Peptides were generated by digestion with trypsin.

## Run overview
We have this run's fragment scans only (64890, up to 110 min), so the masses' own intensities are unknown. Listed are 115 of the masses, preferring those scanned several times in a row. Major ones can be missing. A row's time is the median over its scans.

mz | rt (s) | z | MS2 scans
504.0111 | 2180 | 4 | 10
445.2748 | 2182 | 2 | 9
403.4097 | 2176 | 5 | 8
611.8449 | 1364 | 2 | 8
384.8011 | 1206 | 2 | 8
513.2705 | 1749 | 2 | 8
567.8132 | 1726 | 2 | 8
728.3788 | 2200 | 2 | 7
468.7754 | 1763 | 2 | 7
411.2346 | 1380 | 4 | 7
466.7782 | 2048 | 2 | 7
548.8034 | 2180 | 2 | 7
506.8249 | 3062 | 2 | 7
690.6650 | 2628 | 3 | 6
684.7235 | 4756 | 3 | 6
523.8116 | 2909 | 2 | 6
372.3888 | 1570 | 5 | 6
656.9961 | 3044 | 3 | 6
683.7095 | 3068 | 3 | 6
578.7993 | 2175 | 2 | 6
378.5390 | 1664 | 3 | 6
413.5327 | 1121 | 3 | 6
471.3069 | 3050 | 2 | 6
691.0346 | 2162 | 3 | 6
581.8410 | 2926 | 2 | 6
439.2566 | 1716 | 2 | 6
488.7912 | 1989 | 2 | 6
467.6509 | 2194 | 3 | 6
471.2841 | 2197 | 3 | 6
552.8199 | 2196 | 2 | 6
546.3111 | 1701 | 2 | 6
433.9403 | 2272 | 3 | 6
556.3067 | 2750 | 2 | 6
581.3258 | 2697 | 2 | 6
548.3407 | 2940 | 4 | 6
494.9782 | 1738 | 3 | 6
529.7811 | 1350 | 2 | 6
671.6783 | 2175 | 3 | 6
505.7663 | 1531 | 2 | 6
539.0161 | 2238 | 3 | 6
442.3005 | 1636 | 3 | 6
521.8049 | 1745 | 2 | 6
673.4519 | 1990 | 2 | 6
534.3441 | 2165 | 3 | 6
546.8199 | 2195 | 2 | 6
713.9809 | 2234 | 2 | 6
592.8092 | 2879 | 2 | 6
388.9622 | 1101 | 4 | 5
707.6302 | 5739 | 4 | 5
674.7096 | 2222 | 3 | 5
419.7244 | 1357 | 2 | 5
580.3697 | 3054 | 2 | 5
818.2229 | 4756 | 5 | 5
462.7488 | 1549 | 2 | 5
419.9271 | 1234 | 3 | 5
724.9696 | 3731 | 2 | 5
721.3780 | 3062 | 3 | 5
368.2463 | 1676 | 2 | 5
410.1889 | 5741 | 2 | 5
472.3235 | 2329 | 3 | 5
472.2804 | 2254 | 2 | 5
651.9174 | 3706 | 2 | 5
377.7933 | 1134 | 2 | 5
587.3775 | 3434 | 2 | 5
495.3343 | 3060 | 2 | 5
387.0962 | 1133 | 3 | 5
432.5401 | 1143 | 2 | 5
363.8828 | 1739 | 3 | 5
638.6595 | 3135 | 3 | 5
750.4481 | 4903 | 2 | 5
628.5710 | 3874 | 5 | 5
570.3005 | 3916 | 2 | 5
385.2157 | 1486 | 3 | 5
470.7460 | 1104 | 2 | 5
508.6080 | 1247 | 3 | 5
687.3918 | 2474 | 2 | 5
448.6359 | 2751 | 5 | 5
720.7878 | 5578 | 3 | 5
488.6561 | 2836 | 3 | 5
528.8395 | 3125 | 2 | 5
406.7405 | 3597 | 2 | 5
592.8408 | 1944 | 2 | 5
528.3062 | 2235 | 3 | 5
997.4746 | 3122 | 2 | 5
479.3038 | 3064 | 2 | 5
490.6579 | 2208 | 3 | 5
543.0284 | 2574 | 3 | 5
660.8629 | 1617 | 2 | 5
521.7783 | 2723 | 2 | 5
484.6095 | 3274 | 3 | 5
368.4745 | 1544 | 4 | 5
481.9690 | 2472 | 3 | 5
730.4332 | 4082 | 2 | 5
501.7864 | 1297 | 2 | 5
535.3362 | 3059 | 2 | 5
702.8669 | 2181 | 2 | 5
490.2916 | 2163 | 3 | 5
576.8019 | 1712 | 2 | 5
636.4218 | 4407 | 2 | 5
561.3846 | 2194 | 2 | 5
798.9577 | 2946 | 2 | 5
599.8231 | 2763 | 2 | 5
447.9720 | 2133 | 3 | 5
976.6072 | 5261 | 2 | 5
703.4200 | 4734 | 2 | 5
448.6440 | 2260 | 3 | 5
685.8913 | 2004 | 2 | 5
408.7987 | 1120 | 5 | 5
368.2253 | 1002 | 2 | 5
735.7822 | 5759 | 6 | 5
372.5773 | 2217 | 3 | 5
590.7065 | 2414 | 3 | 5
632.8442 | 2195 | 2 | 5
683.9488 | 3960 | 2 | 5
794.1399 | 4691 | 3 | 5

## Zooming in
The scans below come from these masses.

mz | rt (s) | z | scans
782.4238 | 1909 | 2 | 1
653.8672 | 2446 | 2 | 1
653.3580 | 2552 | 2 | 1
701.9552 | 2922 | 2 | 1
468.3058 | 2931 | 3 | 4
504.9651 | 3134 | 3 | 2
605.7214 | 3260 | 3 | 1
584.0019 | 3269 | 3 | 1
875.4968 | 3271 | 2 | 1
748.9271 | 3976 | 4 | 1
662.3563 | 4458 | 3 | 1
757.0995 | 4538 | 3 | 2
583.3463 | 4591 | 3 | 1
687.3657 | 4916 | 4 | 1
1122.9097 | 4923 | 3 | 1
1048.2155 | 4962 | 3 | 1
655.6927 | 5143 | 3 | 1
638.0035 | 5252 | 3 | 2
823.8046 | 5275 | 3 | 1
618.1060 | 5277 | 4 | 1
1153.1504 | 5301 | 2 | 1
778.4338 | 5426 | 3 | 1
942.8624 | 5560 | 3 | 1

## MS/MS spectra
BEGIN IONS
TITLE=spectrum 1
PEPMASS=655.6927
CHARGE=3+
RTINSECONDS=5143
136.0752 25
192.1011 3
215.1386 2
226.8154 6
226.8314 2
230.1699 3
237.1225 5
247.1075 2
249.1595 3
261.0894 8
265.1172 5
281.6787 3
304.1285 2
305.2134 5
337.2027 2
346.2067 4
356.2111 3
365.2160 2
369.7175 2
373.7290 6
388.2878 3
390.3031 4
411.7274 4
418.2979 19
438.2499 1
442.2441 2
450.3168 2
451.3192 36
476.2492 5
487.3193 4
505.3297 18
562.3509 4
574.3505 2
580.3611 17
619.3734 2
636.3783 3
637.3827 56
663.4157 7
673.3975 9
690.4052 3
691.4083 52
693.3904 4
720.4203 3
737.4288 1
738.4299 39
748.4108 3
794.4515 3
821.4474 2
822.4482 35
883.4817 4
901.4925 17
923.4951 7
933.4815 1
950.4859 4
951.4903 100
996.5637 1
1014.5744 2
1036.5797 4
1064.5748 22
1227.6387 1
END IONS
Rank 1: (+304.21)-ISWMEIYTGEK(+304.21)
ID confidence: 99%
Next best: none in contention
Fragment matches:
951.49	b5+
637.38	y3+
691.41	b3+
738.43	y4+
451.32	y1+
822.45	b4+
136.08	imm. Y
1064.57	b6+
418.30	b1+
505.33	b2+
580.36	y2+
901.49	y5+
673.40	b3-H2O+
261.09	int. ME
923.50	a5+
663.42	a3+
305.21	whole tag
237.12	int. YT-CO
265.12	int. YT
883.48	y5-H2O+
390.30	a1+
487.32	b2-H2O+
562.35	y2-H2O+
1036.58	a6+
794.45	a4+
720.42	y4-H2O+
281.68	y2-H2O++
619.37	y3-H2O+
442.24	y5-H2O++
369.72	y4++
247.11	int. YT-H2O
1014.57	y6+
933.48	b5-H2O+
1227.64	b7+
996.56	y6-H2O+

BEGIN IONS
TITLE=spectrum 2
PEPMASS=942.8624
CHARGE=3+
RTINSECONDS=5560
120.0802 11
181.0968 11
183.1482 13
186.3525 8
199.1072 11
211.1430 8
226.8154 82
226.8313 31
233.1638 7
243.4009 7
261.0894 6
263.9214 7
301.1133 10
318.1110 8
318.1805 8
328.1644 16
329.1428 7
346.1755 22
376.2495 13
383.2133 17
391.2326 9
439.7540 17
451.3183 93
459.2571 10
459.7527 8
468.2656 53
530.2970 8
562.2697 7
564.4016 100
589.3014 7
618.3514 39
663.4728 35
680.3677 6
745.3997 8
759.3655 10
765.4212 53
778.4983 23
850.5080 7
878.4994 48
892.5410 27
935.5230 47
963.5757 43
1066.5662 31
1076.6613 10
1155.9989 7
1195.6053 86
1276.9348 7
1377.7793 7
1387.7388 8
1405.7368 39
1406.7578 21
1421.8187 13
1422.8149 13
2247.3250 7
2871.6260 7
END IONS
Rank 1: (+304.21)-ANQFLGMEPLPTFIANDVIK(+304.21)
ID confidence: 99%
Next best: none in contention
Fragment matches:
564.40	y2+
451.32	y1+
1195.61	b8+
765.42	b4+
878.50	b5+
935.52	b6+
963.58	y6+
618.35	b3+
1405.74	b10+
663.47	y3+
1066.57	b7+
892.54	y5+
778.50	y4+
346.18	int. PTF
328.16	int. PTF-H2O
376.25	b1+
1422.81	y10+ isotope
183.15	int. PL-CO
1421.82	y10+
120.08	imm. F
199.11	int. PT
181.10	int. PT-H2O
459.26	int. LPTF
301.11	int. AND
1076.66	y7+
318.11	int. GME
530.30	int. PTFIA
1387.74	b10-H2O+
211.14	int. PL
318.18	int. FLG
850.51	a5+
329.14	int. NDV
261.09	int. ME

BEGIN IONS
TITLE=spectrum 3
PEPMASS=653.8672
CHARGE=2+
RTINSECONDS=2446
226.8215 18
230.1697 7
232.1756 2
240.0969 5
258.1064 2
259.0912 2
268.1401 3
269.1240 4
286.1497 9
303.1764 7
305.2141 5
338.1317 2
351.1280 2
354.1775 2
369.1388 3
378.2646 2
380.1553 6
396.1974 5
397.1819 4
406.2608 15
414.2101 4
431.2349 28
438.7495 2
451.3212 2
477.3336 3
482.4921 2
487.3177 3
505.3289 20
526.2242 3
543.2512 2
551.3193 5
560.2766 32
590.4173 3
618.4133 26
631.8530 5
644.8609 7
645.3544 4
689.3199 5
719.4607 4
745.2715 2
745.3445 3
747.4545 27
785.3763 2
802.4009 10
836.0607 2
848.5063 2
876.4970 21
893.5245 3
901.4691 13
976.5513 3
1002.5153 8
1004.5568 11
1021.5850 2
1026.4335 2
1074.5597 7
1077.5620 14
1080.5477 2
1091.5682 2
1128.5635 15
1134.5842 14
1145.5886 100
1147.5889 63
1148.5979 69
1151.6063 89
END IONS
Rank 1: (+304.21)-TVLEEQQR
ID confidence: 99%
Next best: none in contention
Fragment matches:
560.28	y4+
431.23	y3+
747.45	b4+
618.41	b3+
876.50	b5+
505.33	b2+
406.26	b1+
901.47	y7+
1004.56	b6+
802.40	y6+
286.15	y2-NH3+
303.18	y2+
644.86	prec-H2O++
689.32	y5+
305.21	whole tag
645.35	prec-NH3++
719.46	a4+
414.21	y3-NH3+
487.32	b2-H2O+
477.33	a2+
590.42	a3+
785.38	y6-NH3+
378.26	a1+
848.51	a5+
543.25	y4-NH3+

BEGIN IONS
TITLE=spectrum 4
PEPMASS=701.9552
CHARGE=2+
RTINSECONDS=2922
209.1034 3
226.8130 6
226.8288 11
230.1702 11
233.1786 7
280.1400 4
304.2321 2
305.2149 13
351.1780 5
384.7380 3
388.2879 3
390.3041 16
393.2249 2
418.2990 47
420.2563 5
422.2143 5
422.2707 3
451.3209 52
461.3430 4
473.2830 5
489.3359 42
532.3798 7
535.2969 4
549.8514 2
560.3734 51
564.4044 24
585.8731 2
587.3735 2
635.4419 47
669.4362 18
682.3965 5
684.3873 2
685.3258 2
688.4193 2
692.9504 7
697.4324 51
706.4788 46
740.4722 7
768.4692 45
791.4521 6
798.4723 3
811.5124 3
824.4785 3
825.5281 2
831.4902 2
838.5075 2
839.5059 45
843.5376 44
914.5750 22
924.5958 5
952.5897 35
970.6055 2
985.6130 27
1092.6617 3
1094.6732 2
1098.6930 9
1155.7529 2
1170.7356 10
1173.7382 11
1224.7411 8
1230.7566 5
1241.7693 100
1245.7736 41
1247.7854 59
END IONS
Rank 1: (+304.21)-LAAHAAIK(+304.21)
ID confidence: 99%
Next best: none in contention
Fragment matches:
451.32	y1+
560.37	b3+
697.43	b4+
635.44	y3+
418.30	b1+
706.48	y4+
768.47	b5+
839.51	b6+
843.54	y5+
489.34	b2+
952.59	b7+
985.61	y7+
564.40	y2+
914.58	y6+
669.44	a4+
390.30	a1+
305.21	whole tag
692.95	prec-H2O++
740.47	a5+
532.38	a3+
924.60	a7+
351.18	int. AAHA
420.26	b6++
280.14	int. AAH
461.34	a2+
384.74	b5++
811.51	a6+
422.27	y5++
209.10	int. AH
393.22	int. HAAI

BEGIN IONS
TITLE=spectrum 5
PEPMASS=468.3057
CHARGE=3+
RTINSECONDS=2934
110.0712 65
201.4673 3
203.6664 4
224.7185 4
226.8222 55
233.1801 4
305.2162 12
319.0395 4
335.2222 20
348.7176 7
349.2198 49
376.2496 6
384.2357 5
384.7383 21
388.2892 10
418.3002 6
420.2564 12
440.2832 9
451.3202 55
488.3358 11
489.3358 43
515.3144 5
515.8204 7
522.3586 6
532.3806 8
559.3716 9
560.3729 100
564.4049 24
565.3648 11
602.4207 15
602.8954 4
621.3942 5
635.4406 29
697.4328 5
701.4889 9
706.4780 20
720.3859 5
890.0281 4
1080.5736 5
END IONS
Same neutral mass as scan 4, in a different charge state and at about the same time. Recurring here: scan 4's b3+, b4+, b5++, b6++, y1+, y2+, y3+ and y4+.
Rank 1: (+304.21)-LAAHAAIK(+304.21)
ID confidence: 99%
Next best: none in contention
Fragment matches:
560.37	b3+
110.07	imm. H
451.32	y1+
349.22	b4++
489.34	b2+
635.44	y3+
564.40	y2+
384.74	b5++
706.48	y4+
305.22	whole tag
420.26	b6++
532.38	a3+
418.30	b1+
697.43	b4+

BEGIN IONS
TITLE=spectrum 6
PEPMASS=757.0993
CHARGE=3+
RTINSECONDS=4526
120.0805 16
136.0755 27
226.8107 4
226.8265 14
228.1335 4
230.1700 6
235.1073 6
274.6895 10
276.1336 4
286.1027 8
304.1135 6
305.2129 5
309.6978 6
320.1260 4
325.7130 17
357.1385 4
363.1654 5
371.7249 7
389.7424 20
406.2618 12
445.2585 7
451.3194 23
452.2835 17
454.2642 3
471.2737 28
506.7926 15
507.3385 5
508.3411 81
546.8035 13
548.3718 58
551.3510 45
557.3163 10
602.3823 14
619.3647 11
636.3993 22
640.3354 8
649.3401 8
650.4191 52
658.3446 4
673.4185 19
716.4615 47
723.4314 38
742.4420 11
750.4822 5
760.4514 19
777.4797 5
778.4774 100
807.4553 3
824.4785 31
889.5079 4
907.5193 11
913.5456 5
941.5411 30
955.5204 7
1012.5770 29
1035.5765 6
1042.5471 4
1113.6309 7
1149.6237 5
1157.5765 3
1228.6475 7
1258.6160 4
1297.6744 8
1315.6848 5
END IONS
Rank 1: (+304.21)-TPVASFQGGFASVPAPK(+304.21)
ID confidence: 99%
Next best: none in contention
Fragment matches:
548.37	y2+
716.46	y4+
451.32	y1+
760.45	b5+
673.42	b4+
120.08	imm. F
602.38	b3+
406.26	b1+
742.44	b5-H2O+
907.52	b6+
274.69	y2++
1035.58	b7+
1149.62	b9+
305.21	whole tag
363.17	int. SFQ
276.13	int. GFA
889.51	b6-H2O+
Likely co-fragmented peptide: (+304.21)-FVVQYATDSMTSQGK(+304.21), charge 3, m/z 757.40; its peaks: y2+ 508.34, b2+ 551.35, y3+ 636.40, b3+ 650.42, y4+ 723.43, b4+ 778.48, y5+ 824.48, b5+ 941.54, y6+ 955.52, b6+ 1012.58, y7+ 1042.55, b7+ 1113.63, y8+ 1157.58, b8+ 1228.65, b9+ 1315.68

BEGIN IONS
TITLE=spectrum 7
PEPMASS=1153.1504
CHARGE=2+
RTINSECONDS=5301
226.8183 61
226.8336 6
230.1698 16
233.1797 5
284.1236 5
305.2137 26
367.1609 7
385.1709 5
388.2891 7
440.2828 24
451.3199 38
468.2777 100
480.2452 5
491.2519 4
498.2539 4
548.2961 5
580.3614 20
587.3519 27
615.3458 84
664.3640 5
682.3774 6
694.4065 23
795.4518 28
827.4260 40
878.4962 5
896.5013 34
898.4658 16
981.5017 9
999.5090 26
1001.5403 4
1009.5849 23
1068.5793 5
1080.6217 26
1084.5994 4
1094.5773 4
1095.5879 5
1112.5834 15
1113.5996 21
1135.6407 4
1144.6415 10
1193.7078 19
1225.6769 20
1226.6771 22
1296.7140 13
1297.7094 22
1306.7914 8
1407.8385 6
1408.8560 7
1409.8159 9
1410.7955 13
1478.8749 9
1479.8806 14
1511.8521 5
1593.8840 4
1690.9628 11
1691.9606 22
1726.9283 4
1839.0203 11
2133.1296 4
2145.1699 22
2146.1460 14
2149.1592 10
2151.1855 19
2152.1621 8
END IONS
Rank 1: (+304.21)-YFPDATILALTTNEK(+304.21)
ID confidence: 99%
Next best: none in contention
Fragment matches:
468.28	b1+
615.35	b2+
827.43	b4+
451.32	y1+
896.50	y5+
795.45	y4+
587.35	a2+
305.21	whole tag
1080.62	y7+
999.51	b6+
440.28	a1+
1009.58	y6+
694.41	y3+
1691.96	y13+ isotope
1226.68	b8+ isotope
580.36	y2+
1225.68	b8+
1193.71	y8+
898.47	b5+
1479.88	y11+ isotope
1296.71	b9+
1690.96	y13+
1144.64	prec-NH3++
1478.87	y11+
981.50	b6-H2O+
1306.79	y9+
1407.84	y10+
284.12	int. PDA
385.17	int. PDAT
878.50	y5-H2O+
498.25	int. PDATI
1094.58	b7-H2O+

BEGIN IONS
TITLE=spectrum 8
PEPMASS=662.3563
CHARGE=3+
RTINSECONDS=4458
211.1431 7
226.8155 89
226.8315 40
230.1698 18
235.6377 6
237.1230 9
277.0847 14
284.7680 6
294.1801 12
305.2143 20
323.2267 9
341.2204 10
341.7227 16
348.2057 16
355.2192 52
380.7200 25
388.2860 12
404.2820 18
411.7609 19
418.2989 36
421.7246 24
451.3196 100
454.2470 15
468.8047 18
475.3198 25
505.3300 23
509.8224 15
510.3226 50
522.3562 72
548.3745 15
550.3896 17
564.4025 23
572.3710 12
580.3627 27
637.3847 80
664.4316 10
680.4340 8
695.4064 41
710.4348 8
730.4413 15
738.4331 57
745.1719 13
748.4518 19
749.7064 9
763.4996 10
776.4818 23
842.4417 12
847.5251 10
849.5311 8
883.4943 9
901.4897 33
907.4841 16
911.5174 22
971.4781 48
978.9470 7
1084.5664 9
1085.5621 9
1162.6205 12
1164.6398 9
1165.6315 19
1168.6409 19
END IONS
Relative to scan 1, the neutral mass is about 19.99 Da heavier. Shared peaks include that scan's b1+, b2+, y1+, y2+, y3+, y4+ and y5+. Shifted by that mass: scan 1's b4+ to 842.44, b5+ to 971.48, b6+ to 1084.57.
Rank 1: (+304.21)-ISW(+3.99)M(+15.99)EIYTGEK(+304.21)
ID confidence: 90%
Next best: none in contention
Fragment matches:
451.32	y1+
637.38	y3+
738.43	y4+
971.48	b5+
695.41	b3+
418.30	b1+
901.49	y5+
580.36	y2+
505.33	b2+
305.21	whole tag
907.48	b5-CH4SO+
842.44	b4+
1085.56	b6+ isotope
1084.57	b6+

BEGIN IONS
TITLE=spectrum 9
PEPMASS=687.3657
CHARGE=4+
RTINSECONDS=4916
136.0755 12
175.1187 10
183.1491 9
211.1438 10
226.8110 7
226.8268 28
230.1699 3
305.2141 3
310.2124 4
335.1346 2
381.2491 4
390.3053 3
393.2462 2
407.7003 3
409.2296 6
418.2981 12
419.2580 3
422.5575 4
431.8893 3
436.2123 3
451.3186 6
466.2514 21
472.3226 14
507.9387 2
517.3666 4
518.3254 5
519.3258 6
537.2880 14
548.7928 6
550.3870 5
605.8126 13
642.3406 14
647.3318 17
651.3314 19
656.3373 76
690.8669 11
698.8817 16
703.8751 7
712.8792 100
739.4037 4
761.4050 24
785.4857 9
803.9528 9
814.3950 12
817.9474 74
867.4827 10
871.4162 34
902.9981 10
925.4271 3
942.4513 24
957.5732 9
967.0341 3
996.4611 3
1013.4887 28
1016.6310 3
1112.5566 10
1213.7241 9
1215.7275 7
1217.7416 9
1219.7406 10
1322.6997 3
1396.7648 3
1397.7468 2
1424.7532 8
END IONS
Rank 1: (+304.21)-LMDRFENTIPLVAAGYNAGPHR
ID confidence: 99%
Next best: none in contention
Fragment matches:
712.88	b9++
656.34	b8++
817.95	b11++
871.42	y8+
1013.49	y10+
761.41	b10++
942.45	y9+
466.25	y4+
651.33	y6+
647.33	b8-H2O++
537.29	y5+
605.81	b7++
136.08	imm. Y
814.40	y7+
418.30	b1+
903.00	b13++
867.48	b12++
211.14	int. IP
175.12	y1+
1112.56	y11+
183.15	int. IP-CO
1424.75	b9+
703.88	b9-H2O++
409.23	y3+
548.79	b6++
310.21	int. PLV
381.25	int. PLVA
967.03	b15++
305.21	whole tag
925.43	y9-NH3+
407.70	y7++
1322.70	y13+
436.21	y8++
390.31	a1+
1396.76	a9+
996.46	y10-NH3+
335.13	int. GYN

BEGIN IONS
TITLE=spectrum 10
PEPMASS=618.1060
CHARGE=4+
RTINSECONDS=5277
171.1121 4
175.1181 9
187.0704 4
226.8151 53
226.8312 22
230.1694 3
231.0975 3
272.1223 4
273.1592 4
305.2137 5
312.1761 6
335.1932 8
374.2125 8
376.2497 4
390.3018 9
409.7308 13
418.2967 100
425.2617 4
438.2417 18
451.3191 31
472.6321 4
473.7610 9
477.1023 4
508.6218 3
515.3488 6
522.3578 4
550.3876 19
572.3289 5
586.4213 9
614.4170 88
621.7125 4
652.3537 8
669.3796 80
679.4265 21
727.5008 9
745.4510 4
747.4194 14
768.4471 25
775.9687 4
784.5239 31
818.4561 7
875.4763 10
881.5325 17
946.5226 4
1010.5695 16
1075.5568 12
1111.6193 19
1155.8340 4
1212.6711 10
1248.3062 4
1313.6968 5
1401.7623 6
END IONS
Rank 1: (+304.21)-IPVIGVGESTTTEIVPFLHR
ID confidence: 99%
Next best: none in contention
Fragment matches:
418.30	b1+
614.42	b3+
669.38	y5+
784.52	b5+
768.45	y6+
1111.62	y9+
881.53	y7+
1010.57	y8+
1212.67	y10+
175.12	y1+
390.30	a1+
586.42	a3+
727.50	b4+
335.19	y5++
652.35	y18+++
515.35	b2+
312.18	y2+
572.33	y4+
305.21	whole tag
425.26	y3+
187.07	int. GE
171.11	int. IG
231.10	int. TE
Likely co-fragmented peptide: (+304.21)-ALEEAGAEVEVK(+304.21), charge 3, m/z 618.35; its peaks: y1+ 451.32, y2+ 550.39, y3+ 679.43, b4+ 747.42, b5+ 818.46, b6+ 875.48, b8+ 1075.56

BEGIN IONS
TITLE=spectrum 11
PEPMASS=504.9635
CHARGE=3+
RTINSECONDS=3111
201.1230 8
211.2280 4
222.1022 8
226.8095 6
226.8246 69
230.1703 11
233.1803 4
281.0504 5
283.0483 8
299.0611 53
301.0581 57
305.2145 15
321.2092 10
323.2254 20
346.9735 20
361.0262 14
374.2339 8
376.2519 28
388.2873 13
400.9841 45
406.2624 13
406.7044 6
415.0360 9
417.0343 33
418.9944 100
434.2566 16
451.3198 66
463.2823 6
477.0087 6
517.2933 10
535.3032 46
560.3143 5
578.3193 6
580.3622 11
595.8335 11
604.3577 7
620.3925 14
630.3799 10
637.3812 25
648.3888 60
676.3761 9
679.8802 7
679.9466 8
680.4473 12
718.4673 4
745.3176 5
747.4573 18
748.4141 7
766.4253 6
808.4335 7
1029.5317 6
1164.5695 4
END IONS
Rank 1: (+304.21)-ETLVEGEK(+304.21)
ID confidence: 99%
Next best: none in contention
Fragment matches:
451.32	y1+
648.39	b3+
535.30	b2+
637.38	y3+
747.46	b4+
434.26	b1+
305.21	whole tag
620.39	a3+
406.26	a1+
580.36	y2+
517.29	b2-H2O+
630.38	b3-H2O+
748.41	y4-H2O+
766.43	y4+

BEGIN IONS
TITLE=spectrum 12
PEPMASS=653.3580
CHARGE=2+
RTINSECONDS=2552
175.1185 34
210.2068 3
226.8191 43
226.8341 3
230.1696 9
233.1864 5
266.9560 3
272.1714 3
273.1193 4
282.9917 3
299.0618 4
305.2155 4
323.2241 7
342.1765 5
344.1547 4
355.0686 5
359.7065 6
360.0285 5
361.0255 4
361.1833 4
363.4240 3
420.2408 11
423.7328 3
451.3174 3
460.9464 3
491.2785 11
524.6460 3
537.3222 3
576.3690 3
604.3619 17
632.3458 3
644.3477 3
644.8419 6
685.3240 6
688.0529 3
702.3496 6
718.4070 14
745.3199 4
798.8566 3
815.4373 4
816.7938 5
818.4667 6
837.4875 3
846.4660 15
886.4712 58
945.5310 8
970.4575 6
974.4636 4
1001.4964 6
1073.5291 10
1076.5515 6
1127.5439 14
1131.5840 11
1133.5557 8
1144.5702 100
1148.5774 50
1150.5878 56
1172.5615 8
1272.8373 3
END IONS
Rank 1: (+304.21)-DAINQVADR
ID confidence: 99%
Next best: none in contention
Fragment matches:
886.47	y8+
175.12	y1+
604.36	b3+
846.47	b5+
718.41	b4+
491.28	b2+
420.24	b1+
1131.58	b8+
945.53	b6+
685.32	y6-NH3+
644.84	prec-NH3++
818.47	a5+
702.35	y6+
342.18	int. NQV
815.44	y7+
305.22	whole tag
344.15	y3-NH3+
273.12	y2-NH3+
361.18	y3+
644.35	prec-H2O++
576.37	a3+

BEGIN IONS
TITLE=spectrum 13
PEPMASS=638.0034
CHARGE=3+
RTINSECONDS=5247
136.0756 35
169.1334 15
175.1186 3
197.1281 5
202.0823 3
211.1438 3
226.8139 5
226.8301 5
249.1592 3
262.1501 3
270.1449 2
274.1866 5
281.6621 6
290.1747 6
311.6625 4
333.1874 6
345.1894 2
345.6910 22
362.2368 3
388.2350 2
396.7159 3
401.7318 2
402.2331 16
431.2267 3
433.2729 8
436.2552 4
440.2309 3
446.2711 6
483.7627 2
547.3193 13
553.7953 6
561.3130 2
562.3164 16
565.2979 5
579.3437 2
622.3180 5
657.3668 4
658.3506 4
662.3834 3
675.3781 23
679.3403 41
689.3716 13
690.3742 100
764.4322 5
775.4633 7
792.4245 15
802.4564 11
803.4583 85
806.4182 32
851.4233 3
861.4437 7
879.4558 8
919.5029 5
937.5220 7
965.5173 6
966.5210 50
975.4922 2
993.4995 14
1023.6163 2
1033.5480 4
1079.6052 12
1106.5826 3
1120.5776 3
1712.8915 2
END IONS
Rank 1: (+304.21)-MEGGLSNLMQTLASR
ID confidence: 99%
Next best: none in contention
Fragment matches:
679.34	b4+
806.42	y7+
675.38	y6+
792.42	b5+
993.50	b7+
547.32	y5+
879.46	b6+
861.44	b6-H2O+
333.19	y3+
446.27	y4+
622.32	b3+
565.30	b2+
919.50	y8+
764.43	a5+
658.35	y6-NH3+
1033.55	y9+
436.26	b1+
657.37	y6-H2O+
262.15	y2+
1120.58	y10+
175.12	y1+
1106.58	b8+
975.49	b7-H2O+

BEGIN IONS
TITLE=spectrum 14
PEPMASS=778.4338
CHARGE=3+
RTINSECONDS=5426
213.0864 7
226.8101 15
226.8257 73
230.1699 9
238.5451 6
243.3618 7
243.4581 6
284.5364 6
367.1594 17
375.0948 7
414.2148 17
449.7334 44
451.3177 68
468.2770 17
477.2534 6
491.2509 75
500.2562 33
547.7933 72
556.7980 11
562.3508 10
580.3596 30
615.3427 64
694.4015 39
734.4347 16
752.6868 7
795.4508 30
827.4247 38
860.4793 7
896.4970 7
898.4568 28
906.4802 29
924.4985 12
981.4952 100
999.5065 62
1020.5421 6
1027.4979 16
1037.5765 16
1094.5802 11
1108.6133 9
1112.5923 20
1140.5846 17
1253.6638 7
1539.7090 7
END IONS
Relative to scan 7, this peptide measures about 27.99 Da heavier. Recurring here: that scan's b2+, b4+, b5+, b6+, y1+, y2+, y3+ and y4+. Shifted by that mass: that scan's y5+ to 924.50, y6+ to 1037.58, y7+ to 1108.61.
Rank 1: (+304.21)-YFPDATILALT(+27.99)TNEK(+304.21)
ID confidence: 90%
Next best: none in contention
Fragment matches:
981.50	b6-H2O+
451.32	y1+
615.34	b2+
999.51	b6+
694.40	y3+
827.42	b4+
795.45	y4+
580.36	y2+
906.48	y5-H2O+
898.46	b5+
1112.59	b7+
468.28	b1+
1037.58	y6+
924.50	y5+
1094.58	b7-H2O+
562.35	y2-H2O+
1108.61	y7+
213.09	int. PD
1020.54	y6-NH3+

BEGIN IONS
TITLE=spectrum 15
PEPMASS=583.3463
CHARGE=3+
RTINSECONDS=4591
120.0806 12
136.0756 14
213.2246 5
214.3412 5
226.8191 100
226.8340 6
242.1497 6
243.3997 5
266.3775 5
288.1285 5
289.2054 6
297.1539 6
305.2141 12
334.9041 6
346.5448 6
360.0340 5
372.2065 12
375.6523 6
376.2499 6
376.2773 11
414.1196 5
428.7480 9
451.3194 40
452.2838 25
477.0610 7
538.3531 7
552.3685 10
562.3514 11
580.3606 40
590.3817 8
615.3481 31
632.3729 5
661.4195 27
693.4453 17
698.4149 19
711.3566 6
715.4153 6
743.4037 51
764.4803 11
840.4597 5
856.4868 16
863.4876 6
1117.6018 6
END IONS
Rank 1: (+304.21)-FYQLQAIEK(+304.21)
ID confidence: 99%
Next best: none in contention
Fragment matches:
743.40	b3+
451.32	y1+
580.36	y2+
615.35	b2+
452.28	b1+
693.45	y3+
856.49	b4+
136.08	imm. Y
305.21	whole tag
120.08	imm. F
562.35	y2-H2O+
764.48	y4+
242.15	int. QL
715.42	a3+

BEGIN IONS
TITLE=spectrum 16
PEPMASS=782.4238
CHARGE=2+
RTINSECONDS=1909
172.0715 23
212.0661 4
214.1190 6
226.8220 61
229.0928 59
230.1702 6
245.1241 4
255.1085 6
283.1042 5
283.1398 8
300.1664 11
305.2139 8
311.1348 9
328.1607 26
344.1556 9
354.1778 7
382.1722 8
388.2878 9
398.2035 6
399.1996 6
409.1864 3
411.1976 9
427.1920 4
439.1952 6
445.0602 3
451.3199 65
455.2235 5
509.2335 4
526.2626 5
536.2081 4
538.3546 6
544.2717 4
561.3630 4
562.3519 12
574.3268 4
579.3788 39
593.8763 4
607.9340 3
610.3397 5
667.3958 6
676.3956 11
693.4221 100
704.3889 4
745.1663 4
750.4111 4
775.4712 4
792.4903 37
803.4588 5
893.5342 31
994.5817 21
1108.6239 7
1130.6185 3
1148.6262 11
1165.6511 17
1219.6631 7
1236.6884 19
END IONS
Rank 1: NGGVAGNTTVNQK(+304.21)
ID confidence: 99%
Next best: none in contention
Fragment matches:
693.42	y3+
451.32	y1+
229.09	b3+
579.38	y2+
792.49	y4+
893.53	y5+
328.16	b4+
172.07	b2+
994.58	y6+
1236.69	y9+
1165.65	y8+
562.35	y2-NH3+
300.17	a4+
1148.63	y8-NH3+
676.40	y3-NH3+
311.13	b4-NH3+
344.16	int. AGNT
382.17	b5-NH3+
305.21	whole tag
1219.66	y9-NH3+
1108.62	y7+
214.12	int. VN
399.20	b5+
439.20	b6-NH3+
610.34	y9-NH3++
574.33	y8-H2O++
212.07	b3-NH3+

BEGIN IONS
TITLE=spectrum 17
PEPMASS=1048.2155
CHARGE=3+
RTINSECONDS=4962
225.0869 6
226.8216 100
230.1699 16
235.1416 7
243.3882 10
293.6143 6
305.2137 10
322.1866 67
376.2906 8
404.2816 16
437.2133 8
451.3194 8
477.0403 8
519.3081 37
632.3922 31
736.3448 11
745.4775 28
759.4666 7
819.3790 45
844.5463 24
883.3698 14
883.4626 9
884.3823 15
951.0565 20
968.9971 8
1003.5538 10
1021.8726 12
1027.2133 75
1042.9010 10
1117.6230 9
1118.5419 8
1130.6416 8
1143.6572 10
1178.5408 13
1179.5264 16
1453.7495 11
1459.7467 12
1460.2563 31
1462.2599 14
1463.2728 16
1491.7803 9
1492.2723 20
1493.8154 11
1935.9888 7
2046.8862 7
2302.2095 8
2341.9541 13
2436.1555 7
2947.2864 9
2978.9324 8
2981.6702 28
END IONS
Rank 1: (+304.21)-VDILVNNAGGGGPK(+304.21)PFDM(+15.99)PMADFR
ID confidence: 85%
Next best: none of these, 15%
Fragment matches:
322.19	y2+
819.38	y7-CH4SO+
519.31	b2+
632.39	b3+
745.48	b4+
844.55	b5+
951.06	b14++
404.28	b1+
883.37	y7+
736.34	y6+
305.21	whole tag
1143.66	b8+
376.29	a1+
437.21	y3+

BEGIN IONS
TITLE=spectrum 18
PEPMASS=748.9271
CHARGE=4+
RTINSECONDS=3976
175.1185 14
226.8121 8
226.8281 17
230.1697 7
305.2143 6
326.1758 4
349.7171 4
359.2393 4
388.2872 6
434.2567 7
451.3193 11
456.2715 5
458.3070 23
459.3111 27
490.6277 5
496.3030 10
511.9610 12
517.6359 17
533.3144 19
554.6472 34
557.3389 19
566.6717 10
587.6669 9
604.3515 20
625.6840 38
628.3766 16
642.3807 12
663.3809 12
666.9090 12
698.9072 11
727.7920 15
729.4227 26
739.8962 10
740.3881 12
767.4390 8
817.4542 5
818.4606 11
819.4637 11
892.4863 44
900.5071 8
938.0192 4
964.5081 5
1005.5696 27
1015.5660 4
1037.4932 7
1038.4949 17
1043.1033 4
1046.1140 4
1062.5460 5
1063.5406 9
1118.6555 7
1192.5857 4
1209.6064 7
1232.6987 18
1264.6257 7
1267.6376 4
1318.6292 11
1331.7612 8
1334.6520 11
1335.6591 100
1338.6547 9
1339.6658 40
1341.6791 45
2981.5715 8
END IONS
Rank 1: (+304.21)-M(+15.99)AQVVDK(+304.21)HQVNILYTAPTAIR
ID confidence: 99%
Next best: none in contention
Fragment matches:
892.49	y8+
625.68	b11+++
554.65	b9+++
1005.57	y9+
729.42	y7+
557.34	y5+
1232.70	y11+
628.38	y6+
175.12	y1+
663.38	b12+++
511.96	b8+++
698.91	b7++
587.67	b10+++
900.51	b6-CH4SO+
1331.76	y12+
767.44	b8++
1118.66	y10+
305.21	whole tag
964.51	b6+
359.24	y3+
938.02	b11++

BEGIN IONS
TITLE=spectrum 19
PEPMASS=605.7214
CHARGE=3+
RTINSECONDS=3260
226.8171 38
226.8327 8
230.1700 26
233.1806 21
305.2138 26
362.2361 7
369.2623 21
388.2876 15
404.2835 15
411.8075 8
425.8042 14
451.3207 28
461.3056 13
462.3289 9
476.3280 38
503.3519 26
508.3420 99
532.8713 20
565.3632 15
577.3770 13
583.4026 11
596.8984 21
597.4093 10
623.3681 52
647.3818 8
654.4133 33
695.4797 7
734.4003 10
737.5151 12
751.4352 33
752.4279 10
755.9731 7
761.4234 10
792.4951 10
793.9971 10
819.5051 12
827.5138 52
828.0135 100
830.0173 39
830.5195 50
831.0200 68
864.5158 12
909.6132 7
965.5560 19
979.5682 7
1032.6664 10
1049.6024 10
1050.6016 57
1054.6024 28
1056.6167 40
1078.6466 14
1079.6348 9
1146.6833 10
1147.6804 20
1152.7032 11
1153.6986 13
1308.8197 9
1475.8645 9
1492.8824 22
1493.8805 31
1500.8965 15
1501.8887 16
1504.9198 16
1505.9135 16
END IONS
Rank 1: (+304.21)-K(+304.21)ITLQN(+0.98)GK(+304.21)
ID confidence: 99%
Next best: none in contention
Fragment matches:
508.34	y2+
623.37	y3+
476.33	b3++
654.41	b6++
751.44	y4+
451.32	y1+
305.21	whole tag
369.26	b1++
596.90	b5++
532.87	b4++
965.56	y6+
1078.65	y7+
425.80	b2++
864.52	y5+
737.52	b1+
734.40	y4-NH3+

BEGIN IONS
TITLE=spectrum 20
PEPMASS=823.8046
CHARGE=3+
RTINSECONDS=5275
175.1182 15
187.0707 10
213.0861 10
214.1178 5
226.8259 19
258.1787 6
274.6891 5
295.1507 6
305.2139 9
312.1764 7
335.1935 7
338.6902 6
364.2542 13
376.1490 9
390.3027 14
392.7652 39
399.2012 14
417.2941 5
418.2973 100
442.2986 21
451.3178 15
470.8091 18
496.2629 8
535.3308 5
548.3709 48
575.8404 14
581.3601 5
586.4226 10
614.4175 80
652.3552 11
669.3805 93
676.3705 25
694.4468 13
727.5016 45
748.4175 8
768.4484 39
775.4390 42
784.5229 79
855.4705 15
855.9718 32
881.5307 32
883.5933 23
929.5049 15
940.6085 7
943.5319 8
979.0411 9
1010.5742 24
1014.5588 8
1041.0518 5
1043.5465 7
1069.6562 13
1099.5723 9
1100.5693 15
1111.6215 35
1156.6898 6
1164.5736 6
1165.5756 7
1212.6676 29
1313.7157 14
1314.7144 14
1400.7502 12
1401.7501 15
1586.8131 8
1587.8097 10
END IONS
The same neutral mass as scan 10, in a different charge state and at about the same time. Recurring here: that scan's y2+, y5+, y5++, y6+, y7+, y8+, y9+ and y10+.
Rank 1: (+304.21)-IPVIGVGESTTTEIVPFLHR
ID confidence: 99%
Next best: none in contention
Fragment matches:
418.30	b1+
669.38	y5+
614.42	b3+
784.52	b5+
727.50	b4+
768.45	y6+
1111.62	y9+
881.53	y7+
1212.67	y10+
1010.57	y8+
883.59	b6+
1401.75	y12+ isotope
175.12	y1+
390.30	a1+
1314.71	y11+ isotope
1313.72	y11+
1069.66	b8+
1400.75	y12+
652.36	y5-NH3+
1587.81	y14+ isotope
586.42	a3+
187.07	int. GE
305.21	whole tag
1586.81	y14+
312.18	y2+
940.61	b7+
335.19	y5++
1156.69	b9+
295.15	y2-NH3+
214.12	int. GVG

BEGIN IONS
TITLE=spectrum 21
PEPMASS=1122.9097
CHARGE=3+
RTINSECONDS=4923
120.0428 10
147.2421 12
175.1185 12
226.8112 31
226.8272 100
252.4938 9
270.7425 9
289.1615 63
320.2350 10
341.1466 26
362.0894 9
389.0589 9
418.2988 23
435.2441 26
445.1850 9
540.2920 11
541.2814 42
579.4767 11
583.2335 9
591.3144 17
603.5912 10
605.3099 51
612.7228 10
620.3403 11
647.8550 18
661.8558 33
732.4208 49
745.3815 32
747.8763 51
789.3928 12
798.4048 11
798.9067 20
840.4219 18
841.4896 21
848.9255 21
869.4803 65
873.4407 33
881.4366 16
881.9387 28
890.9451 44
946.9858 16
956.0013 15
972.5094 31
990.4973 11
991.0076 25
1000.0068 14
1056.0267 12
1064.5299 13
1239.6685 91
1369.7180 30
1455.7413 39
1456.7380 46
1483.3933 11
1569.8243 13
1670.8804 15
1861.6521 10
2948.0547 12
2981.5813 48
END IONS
Rank 1: (+304.21)-IAENHPDQLGDTTTLSEPAVVQELVDNR via the M+1 peak
ID confidence: 99%
Next best: none in contention
Fragment matches:
1239.67	y11+
869.48	b5+
289.16	y2+
605.31	b8++
747.88	b11++
732.42	b4+
1456.74	y13+ isotope
890.95	b14-NH3++
541.28	b7++
1455.74	y13+
873.44	y7+
661.86	b9++
745.38	y6+
972.51	y8+
435.24	b5++
341.15	int. PDQ
991.01	b16-H2O++ isotope
418.30	b1+
841.49	a5+
848.93	b13++
798.91	b12++ isotope
840.42	b13-NH3++
946.99	b15-H2O++
956.00	b15++
1064.53	b7-NH3+
175.12	y1+
789.39	b12-H2O++
798.40	b12++
620.34	y11++
990.50	b16-H2O++

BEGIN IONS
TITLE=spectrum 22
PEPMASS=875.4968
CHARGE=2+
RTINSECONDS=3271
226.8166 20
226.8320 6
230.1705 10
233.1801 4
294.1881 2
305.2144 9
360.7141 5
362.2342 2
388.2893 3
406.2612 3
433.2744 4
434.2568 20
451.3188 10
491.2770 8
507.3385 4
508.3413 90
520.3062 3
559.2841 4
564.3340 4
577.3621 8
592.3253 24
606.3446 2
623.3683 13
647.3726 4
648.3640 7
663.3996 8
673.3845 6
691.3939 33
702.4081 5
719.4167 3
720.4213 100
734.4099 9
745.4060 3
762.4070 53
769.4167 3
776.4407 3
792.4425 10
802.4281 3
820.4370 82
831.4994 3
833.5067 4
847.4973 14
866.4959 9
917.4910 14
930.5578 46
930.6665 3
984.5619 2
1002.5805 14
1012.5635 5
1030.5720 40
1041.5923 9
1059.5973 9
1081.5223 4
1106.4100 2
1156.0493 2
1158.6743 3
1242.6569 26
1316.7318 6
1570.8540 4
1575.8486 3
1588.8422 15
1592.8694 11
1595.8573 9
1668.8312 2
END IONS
Rank 1: (+304.21)-EGTVEPLPN(+0.98)GK(+304.21)
ID confidence: 99%
Next best: none in contention
Fragment matches:
720.42	y4+
508.34	y2+
820.44	b5+
930.56	y6+
1030.57	b7+
691.39	b4+
1242.66	b9+
592.33	b3+
434.26	b1+
1002.58	a7+
917.49	b6+
623.37	y3+
451.32	y1+
792.44	a5+
1059.60	y7+
1041.59	y7-H2O+
305.21	whole tag
866.50	prec-H2O++
663.40	a4+
491.28	b2+
673.38	b4-H2O+
1316.73	y10+
702.41	y4-H2O+
1012.56	b7-H2O+
564.33	a3+
833.51	y5+
1158.67	y8+
406.26	a1+
802.43	b5-H2O+
606.34	y3-NH3+

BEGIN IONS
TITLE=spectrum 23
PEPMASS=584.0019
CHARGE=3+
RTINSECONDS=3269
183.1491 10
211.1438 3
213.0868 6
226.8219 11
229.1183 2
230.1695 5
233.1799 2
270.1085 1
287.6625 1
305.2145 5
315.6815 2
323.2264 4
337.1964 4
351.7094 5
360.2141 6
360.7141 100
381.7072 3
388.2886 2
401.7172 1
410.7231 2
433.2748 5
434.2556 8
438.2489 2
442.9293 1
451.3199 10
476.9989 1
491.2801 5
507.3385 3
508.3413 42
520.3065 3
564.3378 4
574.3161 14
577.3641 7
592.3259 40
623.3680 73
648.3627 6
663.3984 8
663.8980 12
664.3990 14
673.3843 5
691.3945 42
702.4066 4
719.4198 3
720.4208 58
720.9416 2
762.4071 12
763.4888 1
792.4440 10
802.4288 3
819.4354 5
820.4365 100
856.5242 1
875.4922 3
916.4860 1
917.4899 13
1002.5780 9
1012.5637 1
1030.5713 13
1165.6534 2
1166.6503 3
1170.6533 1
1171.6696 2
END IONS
Same neutral mass as scan 22, in a different charge state and at about the same time. Recurring here: scan 22's b4+, b5+, b6+, b7+, y1+, y2+, y3+ and y4+.
Rank 1: (+304.21)-EGTVEPLPN(+0.98)GK(+304.21)
ID confidence: 90%
Next best: none in contention
Fragment matches:
820.44	b5+
360.71	y4++
623.37	y3+
720.42	y4+
508.34	y2+
691.39	b4+
592.33	b3+
574.32	b3-H2O+
917.49	b6+
1030.57	b7+
183.15	int. PL-CO
451.32	y1+
792.44	a5+
1002.58	a7+
434.26	b1+
663.40	a4+
213.09	int. PN(+0.98)
673.38	b4-H2O+
305.21	whole tag
491.28	b2+
702.41	y4-H2O+
211.14	int. PL
875.49	prec++
802.43	b5-H2O+
229.12	int. VE
1012.56	b7-H2O+
270.11	int. PN(+0.98)G

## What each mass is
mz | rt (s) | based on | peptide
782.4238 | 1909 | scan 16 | NGGVAGNTTVNQK(+304.21)
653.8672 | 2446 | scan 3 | (+304.21)-TVLEEQQR
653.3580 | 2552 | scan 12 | (+304.21)-DAINQVADR
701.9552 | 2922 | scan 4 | (+304.21)-LAAHAAIK(+304.21)
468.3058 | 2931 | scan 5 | (+304.21)-LAAHAAIK(+304.21)
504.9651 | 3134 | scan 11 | (+304.21)-ETLVEGEK(+304.21)
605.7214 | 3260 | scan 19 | (+304.21)-K(+304.21)ITLQN(+0.98)GK(+304.21)
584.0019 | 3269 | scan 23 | (+304.21)-EGTVEPLPN(+0.98)GK(+304.21)
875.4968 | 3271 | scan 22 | (+304.21)-EGTVEPLPN(+0.98)GK(+304.21)
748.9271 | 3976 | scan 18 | (+304.21)-M(+15.99)AQVVDK(+304.21)HQVNILYTAPTAIR
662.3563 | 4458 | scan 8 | (+304.21)-ISW(+3.99)M(+15.99)EIYTGEK(+304.21)
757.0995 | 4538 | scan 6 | (+304.21)-TPVASFQGGFASVPAPK(+304.21)
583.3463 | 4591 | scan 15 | (+304.21)-FYQLQAIEK(+304.21)
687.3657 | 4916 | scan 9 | (+304.21)-LMDRFENTIPLVAAGYNAGPHR
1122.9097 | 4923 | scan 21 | (+304.21)-IAENHPDQLGDTTTLSEPAVVQELVDNR via the M+1 peak
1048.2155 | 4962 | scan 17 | (+304.21)-VDILVNNAGGGGPK(+304.21)PFDM(+15.99)PMADFR
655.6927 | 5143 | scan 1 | (+304.21)-ISWMEIYTGEK(+304.21)
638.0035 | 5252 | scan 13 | (+304.21)-MEGGLSNLMQTLASR
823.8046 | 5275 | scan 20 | (+304.21)-IPVIGVGESTTTEIVPFLHR
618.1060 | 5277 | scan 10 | (+304.21)-IPVIGVGESTTTEIVPFLHR
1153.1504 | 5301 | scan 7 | (+304.21)-YFPDATILALTTNEK(+304.21)
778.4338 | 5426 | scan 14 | (+304.21)-YFPDATILALT(+27.99)TNEK(+304.21)
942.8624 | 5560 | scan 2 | (+304.21)-ANQFLGMEPLPTFIANDVIK(+304.21)